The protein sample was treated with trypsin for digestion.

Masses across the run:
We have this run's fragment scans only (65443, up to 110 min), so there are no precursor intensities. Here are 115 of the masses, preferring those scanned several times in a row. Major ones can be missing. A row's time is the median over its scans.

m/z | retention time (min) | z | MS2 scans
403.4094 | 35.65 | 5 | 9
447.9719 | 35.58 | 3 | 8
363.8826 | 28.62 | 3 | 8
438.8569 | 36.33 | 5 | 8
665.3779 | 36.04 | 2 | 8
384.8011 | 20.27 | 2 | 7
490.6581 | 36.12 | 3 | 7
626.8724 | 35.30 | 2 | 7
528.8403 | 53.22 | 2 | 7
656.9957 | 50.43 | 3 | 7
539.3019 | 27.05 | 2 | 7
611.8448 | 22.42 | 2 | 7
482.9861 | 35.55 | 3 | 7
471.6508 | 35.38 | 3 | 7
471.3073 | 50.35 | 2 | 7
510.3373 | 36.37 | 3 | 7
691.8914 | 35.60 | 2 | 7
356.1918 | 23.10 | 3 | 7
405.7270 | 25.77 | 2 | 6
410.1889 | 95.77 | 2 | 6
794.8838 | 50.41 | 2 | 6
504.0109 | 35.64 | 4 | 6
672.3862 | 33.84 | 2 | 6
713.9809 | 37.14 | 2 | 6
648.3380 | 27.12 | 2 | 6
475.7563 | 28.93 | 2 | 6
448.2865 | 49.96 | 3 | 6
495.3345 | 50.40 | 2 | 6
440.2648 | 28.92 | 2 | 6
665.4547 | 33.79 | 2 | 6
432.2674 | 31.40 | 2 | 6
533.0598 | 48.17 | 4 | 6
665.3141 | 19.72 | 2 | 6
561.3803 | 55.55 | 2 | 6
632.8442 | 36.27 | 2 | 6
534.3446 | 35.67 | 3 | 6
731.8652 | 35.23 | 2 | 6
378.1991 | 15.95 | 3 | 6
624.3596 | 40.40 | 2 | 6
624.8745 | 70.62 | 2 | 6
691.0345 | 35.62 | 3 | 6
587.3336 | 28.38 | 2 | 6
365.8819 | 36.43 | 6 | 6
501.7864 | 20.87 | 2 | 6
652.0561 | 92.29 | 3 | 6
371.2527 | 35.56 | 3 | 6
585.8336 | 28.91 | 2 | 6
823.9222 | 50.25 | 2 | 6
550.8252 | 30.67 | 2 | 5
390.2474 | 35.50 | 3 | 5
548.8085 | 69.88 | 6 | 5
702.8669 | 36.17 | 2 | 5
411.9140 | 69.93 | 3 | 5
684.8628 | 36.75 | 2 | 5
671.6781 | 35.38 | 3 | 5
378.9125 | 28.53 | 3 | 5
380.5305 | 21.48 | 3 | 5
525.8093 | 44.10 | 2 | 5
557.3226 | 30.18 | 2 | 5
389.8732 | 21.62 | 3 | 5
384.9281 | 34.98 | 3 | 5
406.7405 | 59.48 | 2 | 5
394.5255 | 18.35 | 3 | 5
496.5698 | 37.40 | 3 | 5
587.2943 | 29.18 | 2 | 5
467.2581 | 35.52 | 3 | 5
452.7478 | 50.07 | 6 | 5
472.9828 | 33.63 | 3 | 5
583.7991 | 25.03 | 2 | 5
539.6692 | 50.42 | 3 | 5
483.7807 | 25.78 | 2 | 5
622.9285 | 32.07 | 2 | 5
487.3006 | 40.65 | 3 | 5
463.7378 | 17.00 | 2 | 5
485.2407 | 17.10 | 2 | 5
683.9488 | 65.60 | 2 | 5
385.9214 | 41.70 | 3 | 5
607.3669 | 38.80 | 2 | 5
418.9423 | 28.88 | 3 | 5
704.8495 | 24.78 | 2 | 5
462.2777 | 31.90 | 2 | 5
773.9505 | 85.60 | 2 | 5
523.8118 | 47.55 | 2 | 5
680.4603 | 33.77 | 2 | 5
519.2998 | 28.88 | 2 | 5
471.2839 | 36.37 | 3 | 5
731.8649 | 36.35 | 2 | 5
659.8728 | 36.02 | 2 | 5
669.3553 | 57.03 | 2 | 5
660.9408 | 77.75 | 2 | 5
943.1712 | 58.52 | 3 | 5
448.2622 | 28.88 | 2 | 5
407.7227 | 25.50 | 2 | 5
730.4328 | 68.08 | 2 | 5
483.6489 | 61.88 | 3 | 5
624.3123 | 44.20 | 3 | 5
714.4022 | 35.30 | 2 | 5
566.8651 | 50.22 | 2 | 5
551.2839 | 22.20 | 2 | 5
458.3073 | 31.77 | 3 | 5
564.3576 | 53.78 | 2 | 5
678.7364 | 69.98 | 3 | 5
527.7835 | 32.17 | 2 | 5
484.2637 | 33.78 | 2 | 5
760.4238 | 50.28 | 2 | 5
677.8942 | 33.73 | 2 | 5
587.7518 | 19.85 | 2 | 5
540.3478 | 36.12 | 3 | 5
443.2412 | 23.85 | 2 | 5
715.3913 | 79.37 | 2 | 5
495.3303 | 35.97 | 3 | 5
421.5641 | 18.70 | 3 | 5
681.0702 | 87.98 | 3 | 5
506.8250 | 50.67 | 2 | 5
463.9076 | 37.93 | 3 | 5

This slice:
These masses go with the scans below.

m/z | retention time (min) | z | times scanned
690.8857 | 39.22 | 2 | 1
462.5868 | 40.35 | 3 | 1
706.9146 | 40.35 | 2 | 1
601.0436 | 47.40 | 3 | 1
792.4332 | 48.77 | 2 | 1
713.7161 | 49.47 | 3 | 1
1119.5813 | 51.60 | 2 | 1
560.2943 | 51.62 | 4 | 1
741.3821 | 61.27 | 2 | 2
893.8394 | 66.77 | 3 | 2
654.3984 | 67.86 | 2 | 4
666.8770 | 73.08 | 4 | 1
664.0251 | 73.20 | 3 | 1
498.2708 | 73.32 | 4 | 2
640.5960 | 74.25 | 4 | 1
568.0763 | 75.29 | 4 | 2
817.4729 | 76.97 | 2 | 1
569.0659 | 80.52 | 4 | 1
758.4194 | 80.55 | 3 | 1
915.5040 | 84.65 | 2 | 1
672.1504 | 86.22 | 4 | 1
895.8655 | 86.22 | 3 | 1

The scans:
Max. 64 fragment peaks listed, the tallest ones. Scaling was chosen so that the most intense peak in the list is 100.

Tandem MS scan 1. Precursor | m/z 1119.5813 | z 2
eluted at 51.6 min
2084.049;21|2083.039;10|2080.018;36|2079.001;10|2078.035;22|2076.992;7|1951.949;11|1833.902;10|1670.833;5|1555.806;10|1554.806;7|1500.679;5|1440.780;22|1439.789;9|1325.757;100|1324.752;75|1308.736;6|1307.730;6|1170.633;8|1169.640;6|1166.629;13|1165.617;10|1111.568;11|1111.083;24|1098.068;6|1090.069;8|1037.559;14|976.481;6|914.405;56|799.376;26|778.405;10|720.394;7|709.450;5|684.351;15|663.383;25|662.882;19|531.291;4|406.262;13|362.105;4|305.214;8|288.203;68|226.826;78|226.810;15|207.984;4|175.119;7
Ranked matches:
1) (tmtpro)-TYDDDPTK(tmtpro)YQDLR (confident)
What each peak is: 1325.757 is y8 13C, 1324.752 is y8, 288.203 is y2, 914.405 is b5, 799.376 is b4, 663.383 is y8++ 13C, 662.882 is y8++, 684.351 is b3, 1037.559 is internal-PTK(tmtpro)YQD, 406.262 is b1, 1555.806 is y10 13C, 1439.789 is y9, 305.214 is tag ion, 175.119 is y1, 1554.806 is y10, 720.394 is y9++, 1308.736 is y8-NH3 13C, 1307.730 is y8-NH3, 531.291 is y4

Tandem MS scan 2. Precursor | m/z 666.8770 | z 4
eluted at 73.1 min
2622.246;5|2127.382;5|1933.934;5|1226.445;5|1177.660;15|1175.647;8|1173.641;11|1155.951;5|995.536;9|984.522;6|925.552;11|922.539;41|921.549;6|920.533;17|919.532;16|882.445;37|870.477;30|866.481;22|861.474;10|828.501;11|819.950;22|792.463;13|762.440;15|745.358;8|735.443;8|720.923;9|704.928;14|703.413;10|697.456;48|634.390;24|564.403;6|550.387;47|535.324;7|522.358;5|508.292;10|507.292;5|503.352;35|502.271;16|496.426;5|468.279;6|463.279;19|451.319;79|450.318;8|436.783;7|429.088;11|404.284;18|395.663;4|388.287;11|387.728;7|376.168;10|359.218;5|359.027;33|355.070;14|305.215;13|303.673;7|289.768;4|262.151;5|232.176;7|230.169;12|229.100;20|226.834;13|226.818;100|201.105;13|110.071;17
Ranked matches:
1) (tmtpro)-VVMTGPSK(tmtpro)DN(deam)TPMFVK(tmtpro) (confident)
What each peak is: 451.319 is y1, 697.456 is y3, 550.387 is y2, 503.352 is b2, 870.477 is b11++, 634.390 is b3, 819.950 is b10++, 229.100 is internal-PM, 463.279 is y5++, 404.284 is b1, 762.440 is b9++, 704.928 is b8++, 305.215 is tag ion, 792.463 is b5, 201.105 is internal-PM-CO, 828.501 is y4, 925.552 is y5, 376.168 is internal-PMF, 861.474 is b11-H2O++, 735.443 is b4, 984.522 is b13++

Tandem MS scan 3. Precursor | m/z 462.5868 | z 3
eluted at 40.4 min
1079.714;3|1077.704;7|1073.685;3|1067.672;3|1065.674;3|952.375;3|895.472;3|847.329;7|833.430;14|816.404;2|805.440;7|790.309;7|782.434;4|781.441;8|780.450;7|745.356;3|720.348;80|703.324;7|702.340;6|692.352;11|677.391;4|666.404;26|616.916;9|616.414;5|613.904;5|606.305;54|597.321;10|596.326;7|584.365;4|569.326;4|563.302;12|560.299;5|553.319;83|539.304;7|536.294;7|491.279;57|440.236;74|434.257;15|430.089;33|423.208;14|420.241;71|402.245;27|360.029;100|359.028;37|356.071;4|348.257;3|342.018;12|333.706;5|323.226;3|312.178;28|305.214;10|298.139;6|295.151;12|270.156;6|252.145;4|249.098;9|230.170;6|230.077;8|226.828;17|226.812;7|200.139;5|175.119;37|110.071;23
Ranked matches:
1) (tmtpro)-DADNLLQHR (confident)
What each peak is: 553.319 is y4, 720.348 is b4, 440.236 is y3, 420.241 is b1, 491.279 is b2, 606.305 is b3, 175.119 is y1, 312.178 is y2, 666.404 is y5, 110.071 is Imm-H, 423.208 is y3-NH3, 833.430 is b5, 295.151 is y2-NH3, 692.352 is a4, 305.214 is tag ion, 230.077 is internal-DN, 536.294 is y4-NH3, 703.324 is b4-NH3, 780.450 is y6, 805.440 is a5, 702.340 is b4-H2O, 333.706 is y5++, 895.472 is y7, 816.404 is b5-NH3

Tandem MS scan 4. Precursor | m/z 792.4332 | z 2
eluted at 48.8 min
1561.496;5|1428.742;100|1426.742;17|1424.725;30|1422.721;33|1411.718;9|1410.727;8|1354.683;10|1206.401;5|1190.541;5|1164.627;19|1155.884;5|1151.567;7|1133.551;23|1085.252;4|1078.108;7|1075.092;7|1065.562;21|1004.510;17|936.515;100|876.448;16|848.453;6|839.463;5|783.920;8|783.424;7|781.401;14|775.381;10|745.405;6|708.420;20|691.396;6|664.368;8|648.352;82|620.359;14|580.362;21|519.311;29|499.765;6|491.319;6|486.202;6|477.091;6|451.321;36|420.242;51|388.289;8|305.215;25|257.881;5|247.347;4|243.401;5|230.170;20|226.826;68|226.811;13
Ranked matches:
1) (tmtpro)-DVEPMQEK(tmtpro) (confident)
What each peak is: 936.515 is y5, 648.352 is b3, 420.242 is b1, 451.321 is y1, 519.311 is b2, 305.215 is tag ion, 1133.551 is b7, 580.362 is y2, 1065.562 is y6, 708.420 is y3, 1164.627 is y7, 1004.510 is b6, 876.448 is b5, 620.359 is a3, 783.920 is precursor-NH3++, 783.424 is precursor-H2O++, 491.319 is a2, 745.405 is b4, 486.202 is internal-EPMQ, 691.396 is y3-NH3, 848.453 is a5, 839.463 is y4

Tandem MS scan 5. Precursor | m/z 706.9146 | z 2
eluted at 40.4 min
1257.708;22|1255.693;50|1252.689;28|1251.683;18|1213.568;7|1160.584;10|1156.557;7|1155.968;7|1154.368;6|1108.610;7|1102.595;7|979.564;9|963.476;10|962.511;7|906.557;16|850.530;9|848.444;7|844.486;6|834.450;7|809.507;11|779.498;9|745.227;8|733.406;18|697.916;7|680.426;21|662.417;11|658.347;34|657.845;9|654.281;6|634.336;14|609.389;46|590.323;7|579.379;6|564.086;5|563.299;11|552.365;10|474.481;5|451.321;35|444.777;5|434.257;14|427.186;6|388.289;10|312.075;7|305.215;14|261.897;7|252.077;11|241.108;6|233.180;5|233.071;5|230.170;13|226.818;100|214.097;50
Ranked matches:
1) (tmtpro)-EEAVTQK(tmtpro) (confident)
What each peak is: 451.321 is y1, 680.426 is y3, 733.406 is b4, 305.215 is tag ion, 634.336 is b3, 434.257 is b1, 662.417 is y3-H2O, 563.299 is b2, 779.498 is y4, 850.530 is y5, 979.564 is y6, 834.450 is b5, 962.511 is b6, 697.916 is precursor-H2O++, 579.379 is y2

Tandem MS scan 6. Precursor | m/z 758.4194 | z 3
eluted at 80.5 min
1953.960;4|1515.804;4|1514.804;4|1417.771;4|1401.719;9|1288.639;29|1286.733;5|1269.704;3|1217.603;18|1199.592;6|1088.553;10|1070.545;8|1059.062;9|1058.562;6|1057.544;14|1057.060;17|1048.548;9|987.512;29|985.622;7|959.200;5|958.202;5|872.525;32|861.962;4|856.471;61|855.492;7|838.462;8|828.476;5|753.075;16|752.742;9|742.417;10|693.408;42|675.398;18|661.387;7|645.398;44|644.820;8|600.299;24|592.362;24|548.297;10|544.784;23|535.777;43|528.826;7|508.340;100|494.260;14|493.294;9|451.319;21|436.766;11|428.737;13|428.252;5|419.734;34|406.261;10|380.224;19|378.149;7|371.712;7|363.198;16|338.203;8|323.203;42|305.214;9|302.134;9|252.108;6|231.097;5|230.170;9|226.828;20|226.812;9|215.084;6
Ranked matches:
1) (tmtpro)-TSVTYMTEAILNHGK(tmtpro) (confident)
What each peak is: 508.340 is y2, 856.471 is b5, 645.398 is y3, 693.408 is b4, 323.203 is y3++, 872.525 is y5, 987.512 is b6, 1288.639 is b9, 592.362 is b3, 451.319 is y1, 380.224 is y4++, 675.398 is b4-H2O, 1217.603 is b8, 753.075 is precursor-NH3+++ 13C, 436.766 is y5++, 742.417 is y4-NH3, 1088.553 is b7, 406.261 is b1, 493.294 is b2, 1401.719 is b10, 752.742 is precursor-NH3+++, 305.214 is tag ion, 302.134 is internal-TEA, 838.462 is b5-H2O, 1070.545 is b7-H2O, 371.712 is y4-NH3++, 855.492 is y5-NH3, 528.826 is y7++, 252.108 is internal-NH, 1199.592 is b8-H2O, 828.476 is a5, 428.252 is y5-NH3++, 231.097 is internal-TE, 1286.733 is y9, 1515.804 is b11 13C, 1417.771 is y10, 1514.804 is b11, 1269.704 is y9-NH3

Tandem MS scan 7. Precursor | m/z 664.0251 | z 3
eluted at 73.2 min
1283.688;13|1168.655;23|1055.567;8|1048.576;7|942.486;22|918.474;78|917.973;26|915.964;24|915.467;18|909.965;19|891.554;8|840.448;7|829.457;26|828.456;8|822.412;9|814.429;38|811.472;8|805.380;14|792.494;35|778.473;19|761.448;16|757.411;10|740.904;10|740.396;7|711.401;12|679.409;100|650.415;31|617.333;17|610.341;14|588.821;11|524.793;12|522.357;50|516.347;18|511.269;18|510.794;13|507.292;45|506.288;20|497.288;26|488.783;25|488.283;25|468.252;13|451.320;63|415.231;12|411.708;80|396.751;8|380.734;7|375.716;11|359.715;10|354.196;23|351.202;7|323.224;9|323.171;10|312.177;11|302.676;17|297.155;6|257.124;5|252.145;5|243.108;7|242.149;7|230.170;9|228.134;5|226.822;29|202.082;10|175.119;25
Ranked matches:
1) (tmtpro)-RMDDLLQGFVAQHR (confident)
What each peak is: 411.708 is b4++, 918.474 is b5-NH3, 814.429 is y7, 175.119 is y1, 1168.655 is y10, 354.196 is b3++, 942.486 is y8, 511.269 is y4, 617.333 is b8++, 610.341 is y5, 805.380 is b4-NH3, 1283.688 is y11, 468.252 is b5++, 524.793 is b6++, 588.821 is b7++, 312.177 is y2, 740.904 is b10++ 13C, 757.411 is y6, 822.412 is b4, 1055.567 is y9, 740.396 is b10++, 1048.576 is b6

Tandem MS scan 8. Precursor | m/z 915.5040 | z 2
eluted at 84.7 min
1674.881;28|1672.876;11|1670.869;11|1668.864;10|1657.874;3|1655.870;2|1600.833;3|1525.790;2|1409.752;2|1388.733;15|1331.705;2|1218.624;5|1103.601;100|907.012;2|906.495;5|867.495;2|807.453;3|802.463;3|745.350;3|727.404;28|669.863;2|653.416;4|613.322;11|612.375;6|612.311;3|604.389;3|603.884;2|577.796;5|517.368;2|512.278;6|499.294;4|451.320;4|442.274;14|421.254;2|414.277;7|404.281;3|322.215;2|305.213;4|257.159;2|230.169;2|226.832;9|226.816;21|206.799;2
Ranked matches:
1) (tmtpro)-HGLDPAQMALAFVR (confident)
What each peak is: 1103.601 is y10, 727.404 is b4, 1388.733 is y13, 442.274 is b1, 613.322 is b9++, 414.277 is a1, 512.278 is b7++, 612.375 is b3, 577.796 is b8++, 1218.624 is y11, 906.495 is precursor-H2O++, 499.294 is b2, 305.213 is tag ion, 807.453 is y7, 1409.752 is b11, 1331.705 is y12, 1655.870 is b13, 669.863 is b10++, 421.254 is y3, 257.159 is y2-NH3

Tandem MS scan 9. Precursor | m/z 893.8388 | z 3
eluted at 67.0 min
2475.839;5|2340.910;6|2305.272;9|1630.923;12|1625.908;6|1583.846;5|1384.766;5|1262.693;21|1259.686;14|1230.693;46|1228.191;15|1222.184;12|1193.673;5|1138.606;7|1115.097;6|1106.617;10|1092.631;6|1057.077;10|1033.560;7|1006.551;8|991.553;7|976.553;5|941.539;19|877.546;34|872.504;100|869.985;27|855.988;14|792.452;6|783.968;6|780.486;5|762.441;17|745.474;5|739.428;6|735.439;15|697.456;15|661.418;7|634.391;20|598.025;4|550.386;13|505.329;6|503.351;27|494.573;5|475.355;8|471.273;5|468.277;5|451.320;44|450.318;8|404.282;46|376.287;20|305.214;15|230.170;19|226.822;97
Against scan 2, this peptide measures about 15.02 Da heavier. The peaks in common include that scan's b2, b3, b4, b5, b9++, y1, y2 and y3.
Ranked matches:
1) (tmtpro)-VVMTGPSK(tmtpro)DNTPM(ox)FVK(tmtpro) (confident)
What each peak is: 872.504 is precursor-CH4SO+++, 404.282 is b1, 451.320 is y1, 877.546 is y5-CH4SO, 503.351 is b2, 869.985 is b11++, 634.391 is b3, 376.287 is a1, 941.539 is y5, 762.441 is b9++, 697.456 is y3, 735.439 is b4, 305.214 is tag ion, 550.386 is y2, 1106.617 is y15-CH4SO++, 475.355 is a2, 1138.606 is y15++, 1092.631 is y7-CH4SO, 792.452 is b5, 1115.097 is b15++, 976.553 is b7, 471.273 is y5++

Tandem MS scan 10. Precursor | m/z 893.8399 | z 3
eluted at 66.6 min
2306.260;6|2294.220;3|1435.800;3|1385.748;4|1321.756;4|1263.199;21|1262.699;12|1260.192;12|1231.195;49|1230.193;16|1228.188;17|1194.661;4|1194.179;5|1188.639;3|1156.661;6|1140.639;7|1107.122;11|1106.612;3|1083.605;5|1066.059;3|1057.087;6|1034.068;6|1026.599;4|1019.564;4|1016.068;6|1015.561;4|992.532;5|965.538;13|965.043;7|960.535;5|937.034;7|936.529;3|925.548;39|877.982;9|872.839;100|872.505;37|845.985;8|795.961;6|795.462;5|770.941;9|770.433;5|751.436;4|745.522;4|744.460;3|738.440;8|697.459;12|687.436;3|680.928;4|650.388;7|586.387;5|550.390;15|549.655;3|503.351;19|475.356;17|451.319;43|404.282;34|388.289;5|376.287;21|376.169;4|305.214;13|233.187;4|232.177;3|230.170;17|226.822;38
The same precursor as scan 9 and at about the same time. A modification may sit on another residue here, which would move the fragments between the two sites. Shared peaks include that scan's b1, b2, y1, y2 and y3.
Ranked matches:
1) (tmtpro)-VVM(ox)TGPSK(tmtpro)DNTPMFVK(tmtpro) (confident)
What each peak is: 872.839 is precursor-CH4SO+++ 13C, 451.319 is y1, 925.548 is y5, 872.505 is precursor-CH4SO+++, 404.282 is b1, 376.287 is a1, 503.351 is b2, 475.356 is a2, 550.390 is y2, 305.214 is tag ion, 965.538 is y12++ 13C, 697.459 is y3, 877.982 is b11++, 770.941 is b9++ 13C, 1140.639 is y7, 937.034 is y11++ 13C, 650.388 is b3, 965.043 is y12++, 1016.068 is y13++ 13C, 992.532 is b7, 770.433 is b9++, 586.387 is b3-CH4SO, 376.169 is internal-PMF, 1026.599 is y6, 751.436 is b4, 1015.561 is y13++, 687.436 is b4-CH4SO, 936.529 is y11++, 744.460 is b5-CH4SO

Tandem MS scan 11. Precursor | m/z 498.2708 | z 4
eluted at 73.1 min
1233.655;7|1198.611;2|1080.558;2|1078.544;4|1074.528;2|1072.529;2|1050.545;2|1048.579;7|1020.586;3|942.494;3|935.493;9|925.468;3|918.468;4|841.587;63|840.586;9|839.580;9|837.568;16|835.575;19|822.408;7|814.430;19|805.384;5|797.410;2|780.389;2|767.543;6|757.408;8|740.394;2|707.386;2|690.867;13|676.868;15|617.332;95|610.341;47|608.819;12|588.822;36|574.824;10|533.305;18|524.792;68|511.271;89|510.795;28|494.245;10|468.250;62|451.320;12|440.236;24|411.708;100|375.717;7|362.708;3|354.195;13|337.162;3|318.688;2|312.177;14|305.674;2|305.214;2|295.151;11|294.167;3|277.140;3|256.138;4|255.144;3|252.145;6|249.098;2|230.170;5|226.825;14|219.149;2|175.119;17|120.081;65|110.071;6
The same neutral mass as scan 7, at another charge and at about the same time. The peaks in common include scan 7's b10++, y1, y2, y4, y5, y6, y7 and y8.
Ranked matches:
1) (tmtpro)-RMDDLLQGFVAQHR (confident)
What each peak is: 411.708 is b4++, 617.332 is b8++, 511.271 is y4, 524.792 is b6++, 120.081 is Imm-F, 468.250 is b5++, 610.341 is y5, 588.822 is b7++, 440.236 is y3, 814.430 is y7, 175.119 is y1, 312.177 is y2, 354.195 is b3++, 690.867 is b9++, 608.819 is b8-NH3++, 295.151 is y2-NH3, 494.245 is y4-NH3, 935.493 is b5, 757.408 is y6, 1233.655 is b8, 822.408 is b4, 1048.579 is b6, 110.071 is Imm-H, 805.384 is b4-NH3, 256.138 is y4++, 918.468 is b5-NH3, 1020.586 is a6, 337.162 is internal-AQH, 942.494 is y8, 925.468 is y8-NH3, 294.167 is y2-H2O, 797.410 is y7-NH3, 305.674 is y5++, 305.214 is tag ion, 740.394 is b10++, 707.386 is b3

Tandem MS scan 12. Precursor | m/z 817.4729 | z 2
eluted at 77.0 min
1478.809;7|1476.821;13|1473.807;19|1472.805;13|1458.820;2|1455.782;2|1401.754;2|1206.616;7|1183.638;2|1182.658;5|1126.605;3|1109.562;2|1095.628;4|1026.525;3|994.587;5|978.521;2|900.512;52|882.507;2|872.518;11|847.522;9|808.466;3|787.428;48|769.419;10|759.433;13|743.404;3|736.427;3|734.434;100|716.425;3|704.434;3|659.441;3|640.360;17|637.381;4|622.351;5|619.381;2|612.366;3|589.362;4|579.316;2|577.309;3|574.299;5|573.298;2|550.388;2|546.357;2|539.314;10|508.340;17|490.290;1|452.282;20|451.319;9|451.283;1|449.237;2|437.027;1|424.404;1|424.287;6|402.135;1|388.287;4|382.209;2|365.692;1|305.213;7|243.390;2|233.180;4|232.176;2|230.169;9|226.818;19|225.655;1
Ranked matches:
1) (tmtpro)-FSTFIPEGK(tmtpro) (confident)
What each peak is: 734.434 is y4, 900.512 is b5, 787.428 is b4, 452.282 is b1, 640.360 is b3, 508.340 is y2, 759.433 is a4, 872.518 is a5, 769.419 is b4-H2O, 539.314 is b2, 451.319 is y1, 847.522 is y5, 305.213 is tag ion, 424.287 is a1, 622.351 is b3-H2O, 1182.658 is y8, 994.587 is y6, 1095.628 is y7, 637.381 is y3, 1126.605 is b7, 716.425 is y4-H2O, 612.366 is a3, 808.466 is precursor-H2O++, 882.507 is b5-H2O, 1183.638 is b8, 449.237 is internal-STFI

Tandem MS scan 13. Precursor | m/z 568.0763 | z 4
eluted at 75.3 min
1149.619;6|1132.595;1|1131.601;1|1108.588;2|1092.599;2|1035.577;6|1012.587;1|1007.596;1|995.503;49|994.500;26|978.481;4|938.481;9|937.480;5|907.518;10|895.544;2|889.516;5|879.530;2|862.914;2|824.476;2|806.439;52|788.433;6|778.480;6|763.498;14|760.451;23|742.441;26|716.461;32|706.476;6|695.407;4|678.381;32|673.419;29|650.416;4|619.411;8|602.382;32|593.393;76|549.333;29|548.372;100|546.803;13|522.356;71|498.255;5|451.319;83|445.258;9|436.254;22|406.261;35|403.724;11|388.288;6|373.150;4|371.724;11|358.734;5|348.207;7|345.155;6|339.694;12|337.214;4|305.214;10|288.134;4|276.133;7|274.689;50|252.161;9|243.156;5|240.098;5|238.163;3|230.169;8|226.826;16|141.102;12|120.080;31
Ranked matches:
1) (tmtpro)-TPVASFQGGFASVPAPK(tmtpro) (confident)
What each peak is: 548.372 is y2, 451.319 is y1, 274.689 is y2++, 406.261 is b1, 602.382 is b3, 716.461 is y4, 120.080 is Imm-F, 673.419 is b4, 742.441 is b5-H2O, 760.451 is b5, 907.518 is b6, 305.214 is tag ion, 619.411 is y3, 276.133 is internal-FQ, 1149.619 is b9, 1035.577 is b7, 358.734 is y4++, 889.516 is b6-H2O, 879.530 is a6, 1092.599 is b8, 1132.595 is b9-NH3, 1131.601 is b9-H2O
Probably mixed in: (tmtpro)-MLEQMGIAAK(tmtpro)/3 at m/z 567.33, with 522.356 is y2, 593.393 is y3, 678.381 is b3, 706.476 is y4, 763.498 is y5, 806.439 is b4, 937.480 is b5, 994.500 is b6

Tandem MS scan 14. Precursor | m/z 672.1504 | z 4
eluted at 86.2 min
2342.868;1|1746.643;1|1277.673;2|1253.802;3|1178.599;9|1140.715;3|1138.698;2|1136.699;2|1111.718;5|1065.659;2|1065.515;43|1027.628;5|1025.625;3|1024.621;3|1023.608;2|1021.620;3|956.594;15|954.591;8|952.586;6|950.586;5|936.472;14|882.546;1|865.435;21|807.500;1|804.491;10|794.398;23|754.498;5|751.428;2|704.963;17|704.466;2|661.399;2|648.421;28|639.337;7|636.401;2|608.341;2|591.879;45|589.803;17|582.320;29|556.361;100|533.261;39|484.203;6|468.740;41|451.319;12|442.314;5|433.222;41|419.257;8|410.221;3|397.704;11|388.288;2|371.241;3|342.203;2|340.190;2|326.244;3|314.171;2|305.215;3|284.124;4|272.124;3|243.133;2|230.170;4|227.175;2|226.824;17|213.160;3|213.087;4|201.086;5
Ranked matches:
1) (tmtpro)-NYPDAAELVLLAPMK(tmtpro)K(tmtpro) (confident)
What each peak is: 556.361 is y4++, 591.879 is y5++, 1065.515 is b7, 582.320 is b2, 648.421 is y6++, 794.398 is b4, 865.435 is b5, 704.963 is y7++, 936.472 is b6, 451.319 is y1, 1178.599 is b8, 419.257 is b1, 484.203 is internal-PDAAE, 442.314 is y2++, 1111.718 is y4, 201.086 is internal-AE, 754.498 is y8++, 213.087 is internal-PD, 284.124 is internal-PDA, 305.215 is tag ion, 326.244 is internal-LVL, 213.160 is internal-LV, 272.124 is internal-AAE, 371.241 is y4+++, 227.175 is internal-LL, 1277.673 is b9, 661.399 is internal-PMK(tmtpro), 314.171 is internal-AEL, 342.203 is internal-ELV, 243.133 is internal-EL

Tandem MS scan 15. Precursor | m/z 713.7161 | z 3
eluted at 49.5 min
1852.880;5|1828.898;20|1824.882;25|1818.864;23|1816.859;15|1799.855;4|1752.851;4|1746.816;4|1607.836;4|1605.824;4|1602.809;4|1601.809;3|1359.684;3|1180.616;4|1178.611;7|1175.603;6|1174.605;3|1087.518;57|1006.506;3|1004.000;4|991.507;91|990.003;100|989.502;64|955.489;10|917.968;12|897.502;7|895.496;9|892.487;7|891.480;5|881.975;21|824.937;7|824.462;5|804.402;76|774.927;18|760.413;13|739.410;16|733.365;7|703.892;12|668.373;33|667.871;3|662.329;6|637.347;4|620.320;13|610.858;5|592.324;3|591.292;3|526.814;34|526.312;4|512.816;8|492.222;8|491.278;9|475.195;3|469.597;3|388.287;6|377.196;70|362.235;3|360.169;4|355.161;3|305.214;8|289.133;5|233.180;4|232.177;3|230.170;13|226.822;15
Ranked matches:
1) (tmtpro)-GEEK(tmtpro)PADAAAVDAMR (confident)
What each peak is: 804.402 is y8, 377.196 is y3, 1087.518 is y11, 526.814 is b4++, 668.373 is b7++, 881.975 is b12++, 774.927 is b10++, 739.410 is b9++, 760.413 is y12++, 620.320 is b3, 703.892 is b8++, 491.278 is b2, 305.214 is tag ion, 492.222 is y4, 824.937 is y13++, 733.365 is y7, 662.329 is y6, 289.133 is y2-NH3, 824.462 is b11++, 610.858 is b6++, 360.169 is y3-NH3, 592.324 is a3, 362.235 is b1, 475.195 is y4-NH3, 591.292 is y5, 355.161 is internal-PADA

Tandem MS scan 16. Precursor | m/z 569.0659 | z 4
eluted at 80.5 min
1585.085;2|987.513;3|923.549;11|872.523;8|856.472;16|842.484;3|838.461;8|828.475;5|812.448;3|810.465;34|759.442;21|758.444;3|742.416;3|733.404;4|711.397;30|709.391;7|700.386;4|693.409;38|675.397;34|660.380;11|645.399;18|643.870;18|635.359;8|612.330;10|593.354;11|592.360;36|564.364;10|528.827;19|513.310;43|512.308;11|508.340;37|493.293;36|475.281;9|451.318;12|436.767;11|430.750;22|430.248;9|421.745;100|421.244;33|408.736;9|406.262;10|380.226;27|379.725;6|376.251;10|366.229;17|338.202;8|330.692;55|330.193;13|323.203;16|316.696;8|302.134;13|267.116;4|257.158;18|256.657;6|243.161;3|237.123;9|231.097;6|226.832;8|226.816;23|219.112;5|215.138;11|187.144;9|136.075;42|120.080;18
The same neutral mass as scan 6, at another charge and at about the same time. Recurring here: that scan's y1, y2, y3, y3++, y4++, y5, y5++ and y7++.
Ranked matches:
1) (tmtpro)-TSVTYMTEAILNHGK(tmtpro) (confident)
What each peak is: 136.075 is Imm-Y, 693.409 is b4, 508.340 is y2, 493.293 is b2, 592.360 is b3, 675.397 is b4-H2O, 380.226 is y4++, 759.442 is y4, 528.827 is y7++, 645.399 is y3, 643.870 is y9++, 856.472 is b5, 323.203 is y3++, 302.134 is internal-TEA, 451.318 is y1, 436.767 is y5++, 593.354 is y8++, 406.262 is b1, 564.364 is a3, 475.281 is b2-H2O, 635.359 is y9-NH3++, 838.461 is b5-H2O, 872.523 is y5, 709.391 is y10++, 231.097 is internal-TE, 828.475 is a5, 700.386 is y10-H2O++, 742.416 is y4-NH3, 987.513 is b6

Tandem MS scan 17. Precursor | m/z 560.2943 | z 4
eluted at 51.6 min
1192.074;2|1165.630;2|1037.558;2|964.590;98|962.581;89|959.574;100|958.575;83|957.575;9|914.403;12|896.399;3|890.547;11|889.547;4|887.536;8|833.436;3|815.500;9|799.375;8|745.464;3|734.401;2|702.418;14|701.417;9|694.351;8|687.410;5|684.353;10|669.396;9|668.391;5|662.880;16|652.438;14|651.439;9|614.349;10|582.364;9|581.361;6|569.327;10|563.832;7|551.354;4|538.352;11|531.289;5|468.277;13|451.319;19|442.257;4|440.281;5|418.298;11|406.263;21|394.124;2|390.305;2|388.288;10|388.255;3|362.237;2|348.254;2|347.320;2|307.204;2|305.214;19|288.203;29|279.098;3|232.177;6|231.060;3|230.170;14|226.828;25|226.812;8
Same neutral mass as scan 1, in a different charge state and at about the same time. Recurring here: scan 1's b1, b3, b4, b5, y2, y4 and y8++.
Ranked matches:
1) (tmtpro)-TYDDDPTK(tmtpro)YQDLR (confident)
What each peak is: 288.203 is y2, 406.263 is b1, 305.214 is tag ion, 662.880 is y8++, 914.403 is b5, 684.353 is b3, 614.349 is y7++, 569.327 is b2, 694.351 is y5, 799.375 is b4, 563.832 is y6++, 531.289 is y4, 442.257 is y8+++, 896.399 is b5-H2O

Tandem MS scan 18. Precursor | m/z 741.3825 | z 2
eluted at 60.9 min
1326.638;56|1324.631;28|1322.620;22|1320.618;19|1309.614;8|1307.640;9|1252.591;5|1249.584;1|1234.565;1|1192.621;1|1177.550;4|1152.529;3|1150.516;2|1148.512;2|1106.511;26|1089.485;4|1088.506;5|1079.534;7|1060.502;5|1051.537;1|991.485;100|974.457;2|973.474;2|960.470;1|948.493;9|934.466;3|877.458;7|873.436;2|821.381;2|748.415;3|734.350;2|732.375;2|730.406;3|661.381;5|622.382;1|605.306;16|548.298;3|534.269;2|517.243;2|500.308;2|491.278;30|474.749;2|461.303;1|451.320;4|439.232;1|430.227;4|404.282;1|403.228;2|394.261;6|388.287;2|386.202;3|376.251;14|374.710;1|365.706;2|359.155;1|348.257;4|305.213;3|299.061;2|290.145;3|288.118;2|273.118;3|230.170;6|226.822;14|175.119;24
Ranked matches:
1) (tmtpro)-AN(deam)GLSEAMLDR (confident)
What each peak is: 991.485 is y9, 491.278 is b2, 1106.511 is y10, 175.119 is y1, 605.306 is y5, 376.251 is b1, 948.493 is b7, 1307.640 is b10, 877.458 is b6, 1079.534 is b8, 661.381 is b4, 1088.506 is y10-H2O, 1089.485 is y10-NH3, 348.257 is a1, 730.406 is b5-H2O, 305.213 is tag ion, 386.202 is y3-NH3, 934.466 is y8, 748.415 is b5, 290.145 is y2, 548.298 is b3, 273.118 is y2-NH3, 732.375 is precursor-H2O++, 973.474 is y9-H2O, 821.381 is y7, 534.269 is y4, 734.350 is y6, 403.228 is y3, 288.118 is internal-SEA, 517.243 is y4-NH3, 974.457 is y9-NH3, 1192.621 is b9, 1051.537 is a8

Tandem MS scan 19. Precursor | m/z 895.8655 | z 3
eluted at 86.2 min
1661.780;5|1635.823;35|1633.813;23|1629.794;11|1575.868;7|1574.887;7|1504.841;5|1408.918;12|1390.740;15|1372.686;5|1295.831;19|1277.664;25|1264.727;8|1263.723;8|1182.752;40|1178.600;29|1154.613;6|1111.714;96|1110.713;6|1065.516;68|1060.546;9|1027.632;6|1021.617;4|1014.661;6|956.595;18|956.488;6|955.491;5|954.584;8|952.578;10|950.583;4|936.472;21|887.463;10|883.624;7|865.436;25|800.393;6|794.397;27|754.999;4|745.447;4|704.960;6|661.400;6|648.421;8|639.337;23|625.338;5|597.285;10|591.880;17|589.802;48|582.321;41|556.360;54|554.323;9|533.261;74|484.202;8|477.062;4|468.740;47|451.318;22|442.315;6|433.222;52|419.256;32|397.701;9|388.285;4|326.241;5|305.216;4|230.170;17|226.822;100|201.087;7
The same neutral mass as scan 14, at another charge and at about the same time. Recurring here: scan 14's b9, y1, y2++, y4, y4++, y5++, y6++ and y7++.
Ranked matches:
1) (tmtpro)-NYPDAAELVLLAPMK(tmtpro)K(tmtpro) (confident)
What each peak is: 1111.714 is y4, 1065.516 is b7, 556.360 is y4++, 582.321 is b2, 1182.752 is y5, 419.256 is b1, 1178.600 is b8, 794.397 is b4, 865.436 is b5, 1277.664 is b9, 451.318 is y1, 936.472 is b6, 1295.831 is y6, 591.880 is y5++, 1390.740 is b10, 1408.918 is y7, 597.285 is internal-PDAAEL, 554.323 is a2, 648.421 is y6++, 484.202 is internal-PDAAE, 883.624 is y2, 201.087 is internal-AE, 1014.661 is y3, 442.315 is y2++, 661.400 is internal-PMK(tmtpro), 704.960 is y7++, 326.241 is internal-LVL, 305.216 is tag ion

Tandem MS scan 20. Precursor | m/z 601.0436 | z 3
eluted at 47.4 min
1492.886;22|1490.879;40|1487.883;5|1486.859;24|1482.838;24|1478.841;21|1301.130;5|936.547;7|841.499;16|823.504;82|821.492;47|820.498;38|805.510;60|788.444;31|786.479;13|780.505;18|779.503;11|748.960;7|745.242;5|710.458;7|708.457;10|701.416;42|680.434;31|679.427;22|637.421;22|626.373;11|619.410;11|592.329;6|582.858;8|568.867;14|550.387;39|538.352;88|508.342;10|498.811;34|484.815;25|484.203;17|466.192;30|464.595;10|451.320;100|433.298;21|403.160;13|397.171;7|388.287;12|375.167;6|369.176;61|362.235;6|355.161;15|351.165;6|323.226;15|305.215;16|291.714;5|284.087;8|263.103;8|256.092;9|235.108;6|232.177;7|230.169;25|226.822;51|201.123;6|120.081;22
Ranked matches:
1) (tmtpro)-QK(tmtpro)MPASVK(tmtpro) (confident)
What each peak is: 451.320 is y1, 805.510 is y5, 550.387 is y2, 498.811 is b3++, 637.421 is y3, 305.215 is tag ion, 619.410 is y3-H2O, 626.373 is b6++, 708.457 is y4, 582.858 is b5++, 936.547 is y6

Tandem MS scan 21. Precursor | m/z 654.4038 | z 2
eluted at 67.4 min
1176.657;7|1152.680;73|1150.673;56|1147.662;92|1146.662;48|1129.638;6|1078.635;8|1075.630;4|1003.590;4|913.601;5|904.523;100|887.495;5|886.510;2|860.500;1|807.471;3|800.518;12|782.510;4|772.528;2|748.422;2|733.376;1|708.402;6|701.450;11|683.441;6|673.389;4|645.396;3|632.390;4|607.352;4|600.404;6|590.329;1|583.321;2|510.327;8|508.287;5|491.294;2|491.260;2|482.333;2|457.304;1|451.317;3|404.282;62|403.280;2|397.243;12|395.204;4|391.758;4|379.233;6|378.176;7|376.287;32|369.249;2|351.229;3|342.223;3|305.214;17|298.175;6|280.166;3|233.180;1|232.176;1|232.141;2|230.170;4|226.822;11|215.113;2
Ranked matches:
1) (tmtpro)-VPVTVIYGR (confident)
What each peak is: 904.523 is y8, 404.282 is b1, 376.287 is a1, 305.214 is tag ion, 800.518 is b5, 397.243 is internal-PVTV, 701.450 is b4, 510.327 is internal-PVTVI, 378.176 is y3-NH3, 708.402 is y6, 683.441 is b4-H2O, 600.404 is b3, 298.175 is internal-PVT, 913.601 is b6, 887.495 is y8-NH3, 508.287 is y4, 395.204 is y3, 673.389 is internal-PVTVIY, 782.510 is b5-H2O, 607.352 is y5, 645.396 is precursor-H2O++, 280.166 is internal-PVT-H2O, 807.471 is y7, 232.141 is y2, 215.113 is y2-NH3, 491.260 is y4-NH3, 772.528 is a5, 886.510 is y8-H2O, 590.329 is y5-NH3

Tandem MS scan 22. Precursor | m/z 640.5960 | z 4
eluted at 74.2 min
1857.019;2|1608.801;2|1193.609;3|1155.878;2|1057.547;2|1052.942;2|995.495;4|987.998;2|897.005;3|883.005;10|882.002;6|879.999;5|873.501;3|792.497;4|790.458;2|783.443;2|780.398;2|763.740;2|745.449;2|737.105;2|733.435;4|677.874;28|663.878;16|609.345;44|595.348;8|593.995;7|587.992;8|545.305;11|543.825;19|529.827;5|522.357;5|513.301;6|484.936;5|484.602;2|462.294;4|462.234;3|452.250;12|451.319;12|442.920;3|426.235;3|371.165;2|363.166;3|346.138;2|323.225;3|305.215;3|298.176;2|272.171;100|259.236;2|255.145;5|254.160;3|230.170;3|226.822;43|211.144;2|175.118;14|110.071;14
Ranked matches:
1) (tmtpro)-K(tmtpro)EGYMHPLSQFVFDPR (probable)
What each peak is: 272.171 is y2, 609.345 is b5++, 677.874 is b6++, 543.825 is b4++, 175.118 is y1, 110.071 is Imm-H, 452.250 is b6+++, 593.995 is b10+++, 255.145 is y2-NH3, 462.294 is b3++, 995.495 is y8, 426.235 is internal-PLSQ, 254.160 is y2-H2O, 363.166 is internal-SQF, 305.215 is tag ion, 462.234 is internal-SQFV, 780.398 is y6, 298.176 is internal-PLS, 484.602 is b7+++, 211.144 is internal-PL

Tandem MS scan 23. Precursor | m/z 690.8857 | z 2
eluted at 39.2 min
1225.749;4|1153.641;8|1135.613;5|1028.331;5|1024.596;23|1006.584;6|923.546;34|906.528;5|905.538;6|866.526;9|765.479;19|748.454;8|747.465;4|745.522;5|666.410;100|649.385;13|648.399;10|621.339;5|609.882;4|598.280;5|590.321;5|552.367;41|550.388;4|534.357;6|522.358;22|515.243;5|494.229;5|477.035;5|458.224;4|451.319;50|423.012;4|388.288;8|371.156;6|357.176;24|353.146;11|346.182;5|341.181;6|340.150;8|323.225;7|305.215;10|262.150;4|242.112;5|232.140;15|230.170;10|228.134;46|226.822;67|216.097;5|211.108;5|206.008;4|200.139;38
Ranked matches:
1) NLETGTVNTK(tmtpro) (confident)
What each peak is: 666.410 is y3, 451.319 is y1, 228.134 is b2, 552.367 is y2, 200.139 is a2, 923.546 is y6, 357.176 is b3, 1024.596 is y7, 765.479 is y4, 649.385 is y3-NH3, 648.399 is y3-H2O, 305.215 is tag ion, 866.526 is y5, 340.150 is b3-NH3, 748.454 is y4-NH3, 1153.641 is y8, 1006.584 is y7-H2O, 534.357 is y2-H2O, 905.538 is y6-H2O, 598.280 is b6-H2O, 906.528 is y6-NH3, 515.243 is b5, 211.108 is b2-NH3, 216.097 is internal-NT, 458.224 is b4, 747.465 is y4-H2O

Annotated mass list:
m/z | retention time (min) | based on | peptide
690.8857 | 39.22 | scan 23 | NLETGTVNTK(tmtpro)
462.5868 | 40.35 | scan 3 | (tmtpro)-DADNLLQHR
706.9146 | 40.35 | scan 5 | (tmtpro)-EEAVTQK(tmtpro)
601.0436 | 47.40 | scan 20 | (tmtpro)-QK(tmtpro)MPASVK(tmtpro)
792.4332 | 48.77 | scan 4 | (tmtpro)-DVEPMQEK(tmtpro)
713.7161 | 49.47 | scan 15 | (tmtpro)-GEEK(tmtpro)PADAAAVDAMR
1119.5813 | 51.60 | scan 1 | (tmtpro)-TYDDDPTK(tmtpro)YQDLR
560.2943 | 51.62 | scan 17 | (tmtpro)-TYDDDPTK(tmtpro)YQDLR
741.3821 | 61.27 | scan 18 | (tmtpro)-AN(deam)GLSEAMLDR
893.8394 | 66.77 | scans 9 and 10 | (tmtpro)-VVM(ox)TGPSK(tmtpro)DNTPMFVK(tmtpro)
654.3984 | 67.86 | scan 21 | (tmtpro)-VPVTVIYGR
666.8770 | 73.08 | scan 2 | (tmtpro)-VVMTGPSK(tmtpro)DN(deam)TPMFVK(tmtpro)
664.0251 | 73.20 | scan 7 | (tmtpro)-RMDDLLQGFVAQHR
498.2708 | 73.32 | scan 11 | (tmtpro)-RMDDLLQGFVAQHR
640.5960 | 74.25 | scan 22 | (tmtpro)-K(tmtpro)EGYMHPLSQFVFDPR
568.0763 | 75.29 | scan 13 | (tmtpro)-TPVASFQGGFASVPAPK(tmtpro)
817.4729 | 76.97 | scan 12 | (tmtpro)-FSTFIPEGK(tmtpro)
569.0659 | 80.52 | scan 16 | (tmtpro)-TSVTYMTEAILNHGK(tmtpro)
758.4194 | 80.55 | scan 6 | (tmtpro)-TSVTYMTEAILNHGK(tmtpro)
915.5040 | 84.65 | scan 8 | (tmtpro)-HGLDPAQMALAFVR
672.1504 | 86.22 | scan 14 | (tmtpro)-NYPDAAELVLLAPMK(tmtpro)K(tmtpro)
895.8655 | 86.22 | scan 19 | (tmtpro)-NYPDAAELVLLAPMK(tmtpro)K(tmtpro)